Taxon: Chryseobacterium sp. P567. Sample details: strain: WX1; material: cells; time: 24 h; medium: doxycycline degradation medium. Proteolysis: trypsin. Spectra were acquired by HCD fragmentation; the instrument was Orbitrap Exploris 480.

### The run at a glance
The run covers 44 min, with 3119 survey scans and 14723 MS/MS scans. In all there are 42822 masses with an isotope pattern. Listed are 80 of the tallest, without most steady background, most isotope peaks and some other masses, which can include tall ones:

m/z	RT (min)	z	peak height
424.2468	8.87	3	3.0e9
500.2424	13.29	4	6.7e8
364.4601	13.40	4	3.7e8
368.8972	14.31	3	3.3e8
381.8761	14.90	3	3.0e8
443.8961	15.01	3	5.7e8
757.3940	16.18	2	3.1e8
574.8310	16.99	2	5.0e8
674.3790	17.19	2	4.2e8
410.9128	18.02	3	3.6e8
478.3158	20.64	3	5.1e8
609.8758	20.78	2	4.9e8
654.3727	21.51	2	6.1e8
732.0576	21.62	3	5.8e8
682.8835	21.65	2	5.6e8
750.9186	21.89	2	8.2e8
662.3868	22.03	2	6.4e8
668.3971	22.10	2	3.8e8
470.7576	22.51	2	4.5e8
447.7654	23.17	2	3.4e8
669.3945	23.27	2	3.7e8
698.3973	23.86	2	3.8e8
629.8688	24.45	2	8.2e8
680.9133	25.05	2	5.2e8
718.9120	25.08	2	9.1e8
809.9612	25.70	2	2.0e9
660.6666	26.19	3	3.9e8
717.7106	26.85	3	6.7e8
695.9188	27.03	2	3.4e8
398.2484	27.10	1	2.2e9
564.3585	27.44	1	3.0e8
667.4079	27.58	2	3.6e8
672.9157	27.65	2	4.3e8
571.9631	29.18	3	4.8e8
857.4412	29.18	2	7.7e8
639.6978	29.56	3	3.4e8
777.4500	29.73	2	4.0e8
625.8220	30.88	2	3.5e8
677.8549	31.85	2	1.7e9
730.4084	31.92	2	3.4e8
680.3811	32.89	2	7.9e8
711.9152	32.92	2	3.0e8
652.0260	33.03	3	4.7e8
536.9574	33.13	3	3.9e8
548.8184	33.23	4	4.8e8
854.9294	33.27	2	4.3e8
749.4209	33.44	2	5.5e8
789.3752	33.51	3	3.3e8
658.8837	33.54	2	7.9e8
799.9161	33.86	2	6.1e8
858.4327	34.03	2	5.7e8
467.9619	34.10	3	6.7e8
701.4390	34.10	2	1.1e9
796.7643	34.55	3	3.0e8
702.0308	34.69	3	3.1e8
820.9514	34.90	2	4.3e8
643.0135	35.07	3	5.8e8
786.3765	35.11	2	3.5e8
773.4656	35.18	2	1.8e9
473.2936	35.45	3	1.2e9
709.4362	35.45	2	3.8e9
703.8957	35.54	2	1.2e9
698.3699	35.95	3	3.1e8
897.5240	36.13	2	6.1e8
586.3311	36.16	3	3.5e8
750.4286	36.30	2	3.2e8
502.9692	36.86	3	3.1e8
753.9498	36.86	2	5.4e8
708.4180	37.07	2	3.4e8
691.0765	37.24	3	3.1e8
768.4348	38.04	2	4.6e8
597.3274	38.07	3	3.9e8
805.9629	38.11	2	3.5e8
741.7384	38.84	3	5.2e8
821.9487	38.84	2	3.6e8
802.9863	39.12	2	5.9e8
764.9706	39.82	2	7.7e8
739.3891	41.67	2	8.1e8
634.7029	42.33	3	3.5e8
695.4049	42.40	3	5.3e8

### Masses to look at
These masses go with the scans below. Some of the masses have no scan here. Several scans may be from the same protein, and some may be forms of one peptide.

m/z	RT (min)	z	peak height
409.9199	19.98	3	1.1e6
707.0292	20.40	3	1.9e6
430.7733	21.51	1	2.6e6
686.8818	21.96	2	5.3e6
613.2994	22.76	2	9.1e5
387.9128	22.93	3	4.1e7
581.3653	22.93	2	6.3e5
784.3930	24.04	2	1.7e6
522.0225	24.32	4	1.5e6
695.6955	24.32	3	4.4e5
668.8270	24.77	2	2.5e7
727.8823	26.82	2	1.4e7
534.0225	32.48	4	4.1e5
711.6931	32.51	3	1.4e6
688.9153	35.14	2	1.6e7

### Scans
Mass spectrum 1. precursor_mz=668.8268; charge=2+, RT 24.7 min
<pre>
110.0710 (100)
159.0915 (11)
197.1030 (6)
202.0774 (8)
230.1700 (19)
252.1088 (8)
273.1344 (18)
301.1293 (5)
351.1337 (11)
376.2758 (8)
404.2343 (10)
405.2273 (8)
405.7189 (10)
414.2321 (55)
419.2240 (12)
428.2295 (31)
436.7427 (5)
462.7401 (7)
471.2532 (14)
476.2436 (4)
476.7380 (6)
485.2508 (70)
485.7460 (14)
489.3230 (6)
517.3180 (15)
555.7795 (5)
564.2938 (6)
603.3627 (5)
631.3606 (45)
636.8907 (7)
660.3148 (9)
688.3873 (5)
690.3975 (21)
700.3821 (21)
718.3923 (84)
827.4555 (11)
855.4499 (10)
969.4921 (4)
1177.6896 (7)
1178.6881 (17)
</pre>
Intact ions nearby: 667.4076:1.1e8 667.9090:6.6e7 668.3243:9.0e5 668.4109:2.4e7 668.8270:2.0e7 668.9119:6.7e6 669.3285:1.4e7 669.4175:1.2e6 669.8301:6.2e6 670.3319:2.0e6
Sequences that fit: {"(+229.16)-SSINSHNWY": 0.98}
Source protein: TonB-dependent receptor (EG352_16380, A0AAD0YY40, Chryseobacterium indologenes)
Labelled peaks:
ion	m/z
imm(H)	110.0710
b(5)	718.3923
b(7)++	485.2508
b(4)	631.3606
b(6)++	428.2295
b(5)-H2O	700.3821
a(5)	690.3975
cleaved tag	230.1700
internal NW-CO	273.1344
b(3)	517.3180
b(6)-H2O++	419.2240
a(6)	827.4555
imm(W)	159.0915
b(2)	404.2343
b(6)	855.4499
prec-NH3++	660.3148
internal HN	252.1088
b(7)-NH3++	476.7380
a(3)	489.3230
internal NW	301.1293
a(4)	603.3627
b(7)	969.4921
b(7)-H2O++	476.2436

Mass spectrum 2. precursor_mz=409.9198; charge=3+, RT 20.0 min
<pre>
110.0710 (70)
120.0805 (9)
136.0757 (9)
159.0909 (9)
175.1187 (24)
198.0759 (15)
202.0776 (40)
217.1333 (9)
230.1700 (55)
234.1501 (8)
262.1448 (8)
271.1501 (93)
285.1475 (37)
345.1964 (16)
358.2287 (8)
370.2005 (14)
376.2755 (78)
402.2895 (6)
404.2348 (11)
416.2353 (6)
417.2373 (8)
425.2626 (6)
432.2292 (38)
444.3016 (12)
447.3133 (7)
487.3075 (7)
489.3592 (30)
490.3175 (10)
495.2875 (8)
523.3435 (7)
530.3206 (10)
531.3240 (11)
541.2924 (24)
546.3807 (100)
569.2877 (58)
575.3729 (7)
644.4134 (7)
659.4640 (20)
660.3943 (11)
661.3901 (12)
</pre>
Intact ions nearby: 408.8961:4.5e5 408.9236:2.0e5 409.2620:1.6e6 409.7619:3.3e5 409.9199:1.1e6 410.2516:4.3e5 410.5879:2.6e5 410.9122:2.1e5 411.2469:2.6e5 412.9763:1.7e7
Sequences that fit: {"(+229.16)-DSHLGLK(+229.16)": 0.99}
Source protein: Uncharacterized protein (EU348_00900, A0A411DHF9, Chryseobacterium indologenes)
Labelled peaks:
ion	m/z
y(3)	546.3807
y(1)	376.2755
imm(H)	110.0710
b(3)	569.2877
cleaved tag	230.1700
b(2)	432.2292
b(3)++	285.1475
y(2)	489.3592
a(3)	541.2924
y(4)	659.4640
b(1)	345.1964
b(5)++	370.2005
a(2)	404.2348

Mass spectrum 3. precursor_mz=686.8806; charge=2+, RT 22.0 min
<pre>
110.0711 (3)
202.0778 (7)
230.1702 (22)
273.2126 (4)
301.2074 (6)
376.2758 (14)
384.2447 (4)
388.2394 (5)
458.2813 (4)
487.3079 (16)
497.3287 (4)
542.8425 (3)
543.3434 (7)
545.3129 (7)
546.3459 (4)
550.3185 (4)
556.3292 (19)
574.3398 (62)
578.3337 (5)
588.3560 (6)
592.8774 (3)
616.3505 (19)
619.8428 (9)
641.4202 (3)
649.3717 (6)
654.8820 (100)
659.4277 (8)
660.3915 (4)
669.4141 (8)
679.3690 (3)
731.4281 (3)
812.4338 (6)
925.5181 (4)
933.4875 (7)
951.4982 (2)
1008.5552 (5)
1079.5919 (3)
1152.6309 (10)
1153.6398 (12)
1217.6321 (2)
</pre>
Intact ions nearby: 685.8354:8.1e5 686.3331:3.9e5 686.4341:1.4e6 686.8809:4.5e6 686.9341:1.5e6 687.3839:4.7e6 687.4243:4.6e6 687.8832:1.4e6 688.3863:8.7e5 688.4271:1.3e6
Sequences that fit: {"(+229.16)-AM(+15.99)LYASDK(+229.16)": 0.90}
Source protein: Uncharacterized protein (EU348_00900, A0A411DHF9, Chryseobacterium indologenes)
Labelled peaks:
ion	m/z
prec-CH4SO++	654.8820
cleaved tag	230.1702
y(1)	376.2758
b(7)-CH4SO	933.4875
b(1)	301.2074
y(4)	649.3717
y(5)	812.4338
y(7)-CH4SO	1008.5552
y(3)	578.3337
b(4)-CH4SO	660.3915
b(3)-CH4SO	497.3287
b(2)-CH4SO	384.2447
y(6)	925.5181
a(1)	273.2126
b(5)-CH4SO	731.4281

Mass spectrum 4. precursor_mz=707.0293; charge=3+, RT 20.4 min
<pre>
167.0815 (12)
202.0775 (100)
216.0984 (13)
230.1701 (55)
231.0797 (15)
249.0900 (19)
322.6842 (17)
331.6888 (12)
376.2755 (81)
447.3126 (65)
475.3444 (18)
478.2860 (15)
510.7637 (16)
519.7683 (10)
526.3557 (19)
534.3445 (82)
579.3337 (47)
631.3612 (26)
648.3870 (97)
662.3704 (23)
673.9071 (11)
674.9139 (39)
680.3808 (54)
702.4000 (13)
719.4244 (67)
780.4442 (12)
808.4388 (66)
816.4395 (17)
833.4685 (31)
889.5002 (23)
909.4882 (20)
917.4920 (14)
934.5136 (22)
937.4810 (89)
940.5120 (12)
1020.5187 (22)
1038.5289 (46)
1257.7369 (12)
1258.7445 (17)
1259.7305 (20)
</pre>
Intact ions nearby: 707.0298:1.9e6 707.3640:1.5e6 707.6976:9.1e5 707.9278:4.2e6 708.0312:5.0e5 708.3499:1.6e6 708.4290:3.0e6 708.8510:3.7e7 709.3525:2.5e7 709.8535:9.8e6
Sequences that fit: {"(+229.16)-TFTTQETM(+15.99)TNANSAK(+229.16)": 0.99}
Source protein: Glucose-6-phosphate isomerase (pgi, A0A411DP30, Chryseobacterium indologenes)
Labelled peaks:
ion	m/z
y(4)	648.3870
b(6)	937.4810
y(3)	534.3445
y(1)	376.2755
y(5)	719.4244
b(5)	808.4388
y(2)	447.3126
cleaved tag	230.1701
b(4)	680.3808
b(3)	579.3337
b(7)	1038.5289
y(6)	833.4685
y(4)-NH3	631.3612
b(4)-H2O	662.3704
y(7)	934.5136
b(7)-H2O	1020.5187
a(6)	909.4882
internal TM(+15.99)	249.0900
y(6)-NH3	816.4395
b(2)	478.2860
internal TM(+15.99)-H2O	231.0797
y(7)-NH3	917.4920
internal TN	216.0984
y(5)-NH3	702.4000
a(5)	780.4442

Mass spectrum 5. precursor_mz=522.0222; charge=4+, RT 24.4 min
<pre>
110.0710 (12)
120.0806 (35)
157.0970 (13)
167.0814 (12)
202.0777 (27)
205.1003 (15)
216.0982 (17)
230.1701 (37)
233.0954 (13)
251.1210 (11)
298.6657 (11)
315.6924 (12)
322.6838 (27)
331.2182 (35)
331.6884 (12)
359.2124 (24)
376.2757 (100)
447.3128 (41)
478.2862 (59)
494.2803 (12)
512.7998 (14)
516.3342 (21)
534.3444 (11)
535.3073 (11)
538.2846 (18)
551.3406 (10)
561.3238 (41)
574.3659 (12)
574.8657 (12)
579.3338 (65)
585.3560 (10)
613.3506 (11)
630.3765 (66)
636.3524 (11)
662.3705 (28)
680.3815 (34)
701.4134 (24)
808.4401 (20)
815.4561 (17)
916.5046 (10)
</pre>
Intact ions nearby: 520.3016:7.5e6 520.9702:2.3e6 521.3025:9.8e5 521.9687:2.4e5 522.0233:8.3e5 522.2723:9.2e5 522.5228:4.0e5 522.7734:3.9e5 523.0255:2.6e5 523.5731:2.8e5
Relative to scan 4, this peptide measures about 34.01 Da lighter. The peaks in common include that scan's b(2), b(3), b(4), b(5), y(1) and y(2).
Sequences that fit: {"(+229.16)-TFTTQETMTNANS(-18.01)AK(+229.16)": 0.85}
Source protein: Glucose-6-phosphate isomerase (pgi, A0A411DP30, Chryseobacterium indologenes)
Labelled peaks:
ion	m/z
y(1)	376.2757
y(4)	630.3765
b(3)	579.3338
b(2)	478.2862
y(2)	447.3128
b(3)-H2O	561.3238
cleaved tag	230.1701
imm(F)	120.0806
b(1)	331.2182
b(4)	680.3815
b(4)-H2O	662.3705
y(5)	701.4134
y(3)	516.3342
b(5)	808.4401
y(6)	815.4561
internal TN	216.0982
internal TM-CO	205.1003
internal TM	233.0954
y(4)++	315.6924
y(4)-NH3	613.3506
a(3)	551.3406
y(7)	916.5046

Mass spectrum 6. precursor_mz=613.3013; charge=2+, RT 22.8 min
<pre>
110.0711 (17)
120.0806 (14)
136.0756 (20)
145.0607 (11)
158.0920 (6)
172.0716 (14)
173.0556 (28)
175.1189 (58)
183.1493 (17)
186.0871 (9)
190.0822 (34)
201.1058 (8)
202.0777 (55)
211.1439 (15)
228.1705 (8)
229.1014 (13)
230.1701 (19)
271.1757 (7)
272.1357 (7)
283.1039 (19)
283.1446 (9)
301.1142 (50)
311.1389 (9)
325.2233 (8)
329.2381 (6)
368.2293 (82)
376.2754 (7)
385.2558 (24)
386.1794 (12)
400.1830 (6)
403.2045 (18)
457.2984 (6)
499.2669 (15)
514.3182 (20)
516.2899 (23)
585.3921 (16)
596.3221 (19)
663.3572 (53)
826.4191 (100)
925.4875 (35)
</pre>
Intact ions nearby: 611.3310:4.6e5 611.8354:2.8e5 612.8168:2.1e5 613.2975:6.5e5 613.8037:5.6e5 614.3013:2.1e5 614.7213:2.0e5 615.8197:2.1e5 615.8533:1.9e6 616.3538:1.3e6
Sequences that fit: {"DGQVYFINNR": 0.99}
Source protein: Transcription-repair-coupling factor (mfd, A0A411DR78, Chryseobacterium indologenes)
Labelled peaks:
ion	m/z
y(6)	826.4191
y(1)	175.1189
y(5)	663.3572
b(3)	301.1142
y(7)	925.4875
b(2)	173.0556
y(4)	516.2899
imm(Y)	136.0756
b(3)-H2O	283.1039
y(3)	403.2045
y(4)-NH3	499.2669
imm(F)	120.0806
y(3)-NH3	386.1794
a(2)	145.0607
internal YF	311.1389
internal GQ	186.0871
internal YF-CO	283.1446
y(2)-NH3	272.1357
b(4)	400.1830
y(1)-NH3	158.0920

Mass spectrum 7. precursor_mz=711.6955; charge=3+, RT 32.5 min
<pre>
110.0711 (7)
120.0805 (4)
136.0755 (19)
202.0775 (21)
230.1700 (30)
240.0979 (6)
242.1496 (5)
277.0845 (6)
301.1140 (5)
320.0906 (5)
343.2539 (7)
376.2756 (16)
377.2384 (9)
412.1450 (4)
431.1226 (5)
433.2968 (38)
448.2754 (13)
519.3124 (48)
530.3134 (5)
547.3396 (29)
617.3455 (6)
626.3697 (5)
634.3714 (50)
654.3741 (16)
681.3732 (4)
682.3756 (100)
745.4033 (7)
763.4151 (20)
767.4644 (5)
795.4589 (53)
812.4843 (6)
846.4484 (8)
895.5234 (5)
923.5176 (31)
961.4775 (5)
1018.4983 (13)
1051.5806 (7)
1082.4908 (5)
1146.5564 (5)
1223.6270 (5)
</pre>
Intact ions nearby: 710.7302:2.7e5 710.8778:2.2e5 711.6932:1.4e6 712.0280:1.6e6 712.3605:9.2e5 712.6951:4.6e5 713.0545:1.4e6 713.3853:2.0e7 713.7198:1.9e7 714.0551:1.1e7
Sequences that fit: {"(+229.16)-FAAYLQQGDM(+15.99)ESNGK(+229.16)": 0.99}
Source protein: Glucose-6-phosphate isomerase (pgi, A0A411DP30, Chryseobacterium indologenes)
Labelled peaks:
ion	m/z
b(4)	682.3756
b(5)	795.4589
y(4)	634.3714
b(3)	519.3124
y(2)	433.2968
b(6)	923.5176
cleaved tag	230.1700
y(3)	547.3396
y(5)	763.4151
imm(Y)	136.0755
y(1)	376.2756
b(2)	448.2754
y(8)-CH4SO	1018.4983
b(1)	377.2384
y(6)-CH4SO	846.4484
y(5)-H2O	745.4033
b(7)	1051.5806
internal M(+15.99)E	277.0845
y(4)-NH3	617.3455
internal GDM(+15.99)	320.0906
internal QGD	301.1140
a(5)	767.4644
b(9)	1223.6270
internal LQ	242.1496
a(6)	895.5234
y(8)	1082.4908
y(9)-CH4SO	1146.5564
y(3)-NH3	530.3134
y(7)-CH4SO	961.4775
imm(F)	120.0805

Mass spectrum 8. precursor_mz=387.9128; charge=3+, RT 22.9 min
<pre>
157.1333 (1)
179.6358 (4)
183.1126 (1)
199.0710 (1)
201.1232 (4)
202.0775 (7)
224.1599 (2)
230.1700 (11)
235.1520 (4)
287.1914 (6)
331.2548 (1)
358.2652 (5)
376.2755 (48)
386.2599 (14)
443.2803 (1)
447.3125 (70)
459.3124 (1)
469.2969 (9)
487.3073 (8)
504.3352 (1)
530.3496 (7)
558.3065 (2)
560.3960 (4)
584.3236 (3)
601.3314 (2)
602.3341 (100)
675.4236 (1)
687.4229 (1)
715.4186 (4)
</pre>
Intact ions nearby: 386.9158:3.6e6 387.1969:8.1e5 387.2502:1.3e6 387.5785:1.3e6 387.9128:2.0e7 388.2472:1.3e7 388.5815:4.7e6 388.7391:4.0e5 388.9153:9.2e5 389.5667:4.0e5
Sequences that fit: {"(+229.16)-GVTDIAK(+229.16)": 0.90}
Source protein: TonB-dependent receptor (EG352_16380, A0AAD0YY40, Chryseobacterium indologenes)
Labelled peaks:
ion	m/z
b(4)	602.3341
y(2)	447.3125
y(1)	376.2755
b(2)	386.2599
cleaved tag	230.1700
b(3)-H2O	469.2969
b(3)	487.3073
b(1)	287.1914
a(2)	358.2652
b(5)	715.4186
y(3)	560.3960
internal VT	201.1232
b(4)-H2O	584.3236
y(2)++	224.1599
a(3)	459.3124
a(5)	687.4229
y(4)	675.4236
internal VT-H2O	183.1126

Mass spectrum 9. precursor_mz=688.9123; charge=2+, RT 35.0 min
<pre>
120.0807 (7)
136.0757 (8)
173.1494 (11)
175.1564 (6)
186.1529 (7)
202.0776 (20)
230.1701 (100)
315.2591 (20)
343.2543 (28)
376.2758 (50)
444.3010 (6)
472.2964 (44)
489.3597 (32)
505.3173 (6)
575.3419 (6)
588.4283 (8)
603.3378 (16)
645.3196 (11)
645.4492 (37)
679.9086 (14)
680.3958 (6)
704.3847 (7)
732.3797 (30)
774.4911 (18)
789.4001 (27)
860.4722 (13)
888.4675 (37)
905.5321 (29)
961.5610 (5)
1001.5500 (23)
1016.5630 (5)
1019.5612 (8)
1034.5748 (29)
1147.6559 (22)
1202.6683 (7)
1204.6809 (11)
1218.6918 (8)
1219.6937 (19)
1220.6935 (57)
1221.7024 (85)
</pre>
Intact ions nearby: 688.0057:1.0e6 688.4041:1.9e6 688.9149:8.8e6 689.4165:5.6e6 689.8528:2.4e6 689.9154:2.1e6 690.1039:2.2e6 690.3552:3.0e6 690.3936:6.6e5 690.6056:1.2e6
Sequences that fit: {"(+229.16)-LEMEGVLK(+229.16)": 0.99}
Source protein: 3'-phosphoesterase (EU348_02010, A0A411DI19, Chryseobacterium indologenes)
Labelled peaks:
ion	m/z
cleaved tag	230.1701
y(1)	376.2758
b(2)	472.2964
b(6)	888.4675
y(4)	645.4492
y(2)	489.3597
b(4)	732.3797
y(7)	1034.5748
y(6)	905.5321
b(1)	343.2543
b(5)	789.4001
b(7)	1001.5500
a(1)	315.2591
y(5)	774.4911
b(3)	603.3378
prec-H2O++	679.9086
a(6)	860.4722
y(3)	588.4283
a(4)	704.3847
a(3)	575.3419
prec-NH3++	680.3958
a(2)	444.3010
y(7)-H2O	1016.5630

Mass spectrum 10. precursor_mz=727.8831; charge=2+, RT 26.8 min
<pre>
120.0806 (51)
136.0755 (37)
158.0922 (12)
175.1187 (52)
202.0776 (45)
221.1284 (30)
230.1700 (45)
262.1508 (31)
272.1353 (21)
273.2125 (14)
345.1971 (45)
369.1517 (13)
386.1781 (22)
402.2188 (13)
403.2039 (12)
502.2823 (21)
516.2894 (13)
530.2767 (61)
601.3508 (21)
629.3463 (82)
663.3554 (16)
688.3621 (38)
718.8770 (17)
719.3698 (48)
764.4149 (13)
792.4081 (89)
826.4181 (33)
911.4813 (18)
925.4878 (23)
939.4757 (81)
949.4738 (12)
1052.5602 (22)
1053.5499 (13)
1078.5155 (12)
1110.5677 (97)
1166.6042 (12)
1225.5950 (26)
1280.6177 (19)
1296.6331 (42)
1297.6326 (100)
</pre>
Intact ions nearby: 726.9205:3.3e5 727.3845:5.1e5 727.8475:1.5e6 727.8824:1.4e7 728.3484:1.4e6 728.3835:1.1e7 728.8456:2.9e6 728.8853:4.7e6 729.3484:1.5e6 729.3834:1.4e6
Compared with scan 6, the neutral mass is about 229.16 Da heavier. The peaks in common include that scan's y(1), y(3), y(4), y(5), y(6) and y(7). Shifted by that mass: that scan's b(2) to 402.2188, b(3) to 530.2767, b(4) to 629.3463.
Sequences that fit: {"(+229.16)-DGQVYFINNR": 0.99}
Source protein: Transcription-repair-coupling factor (mfd, A0A411DR78, Chryseobacterium indologenes)
Labelled peaks:
ion	m/z
y(9)	1110.5677
b(5)	792.4081
b(4)	629.3463
b(6)	939.4757
b(3)	530.2767
y(1)	175.1187
imm(F)	120.0806
prec-NH3++	719.3698
b(1)	345.1971
cleaved tag	230.1700
imm(Y)	136.0755
y(6)	826.4181
y(7)	925.4878
b(7)	1052.5602
y(3)-NH3	386.1781
a(3)	502.2823
y(2)-NH3	272.1353
a(4)	601.3508
a(6)	911.4813
prec-H2O++	718.8770
y(5)	663.3554
y(8)	1053.5499
b(2)	402.2188
a(5)	764.4149
y(4)	516.2894
b(8)	1166.6042
y(3)	403.2039
y(1)-NH3	158.0922

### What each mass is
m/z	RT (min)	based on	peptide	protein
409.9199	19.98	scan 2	(+229.16)-DSHLGLK(+229.16)	Uncharacterized protein (A0A411DHF9)
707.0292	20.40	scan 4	(+229.16)-TFTTQETM(+15.99)TNANSAK(+229.16)	pgi
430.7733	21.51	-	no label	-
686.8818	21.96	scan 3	(+229.16)-AM(+15.99)LYASDK(+229.16)	Uncharacterized protein (A0A411DHF9)
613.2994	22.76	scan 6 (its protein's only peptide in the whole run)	DGQVYFINNR	mfd (rests on one peptide)
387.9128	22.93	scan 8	(+229.16)-GVTDIAK(+229.16)	TonB-dependent receptor (A0AAD0YY40)
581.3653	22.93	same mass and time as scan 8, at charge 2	(+229.16)-GVTDIAK(+229.16)	TonB-dependent receptor (A0AAD0YY40)
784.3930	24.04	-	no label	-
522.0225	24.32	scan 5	(+229.16)-TFTTQETMTNANS(-18.01)AK(+229.16)	pgi
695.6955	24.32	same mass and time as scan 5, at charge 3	(+229.16)-TFTTQETMTNANS(-18.01)AK(+229.16)	pgi
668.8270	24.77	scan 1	(+229.16)-SSINSHNWY	TonB-dependent receptor (A0AAD0YY40)
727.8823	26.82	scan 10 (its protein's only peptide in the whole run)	(+229.16)-DGQVYFINNR	mfd (rests on one peptide)
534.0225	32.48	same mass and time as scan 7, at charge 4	(+229.16)-FAAYLQQGDM(+15.99)ESNGK(+229.16)	pgi
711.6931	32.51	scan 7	(+229.16)-FAAYLQQGDM(+15.99)ESNGK(+229.16)	pgi
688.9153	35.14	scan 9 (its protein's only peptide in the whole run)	(+229.16)-LEMEGVLK(+229.16)	3'-phosphoesterase (A0A411DI19) (rests on one peptide)

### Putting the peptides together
- Scans 1 and 8: 2 peptides of TonB-dependent receptor (EG352_16380, A0AAD0YY40, Chryseobacterium indologenes). These scans cover residues 45-51 and 407-415 of its 891 residues.
- Scans 2 and 3: 2 peptides of Uncharacterized protein (EU348_00900, A0A411DHF9, Chryseobacterium indologenes). These scans cover residues 49-56 and 134-140 of its 161 residues.
- Scans 4, 5 and 7: 2 peptides of Glucose-6-phosphate isomerase (pgi, A0A411DP30, Chryseobacterium indologenes). These scans cover residues 208-222 and 343-357 of its 546 residues.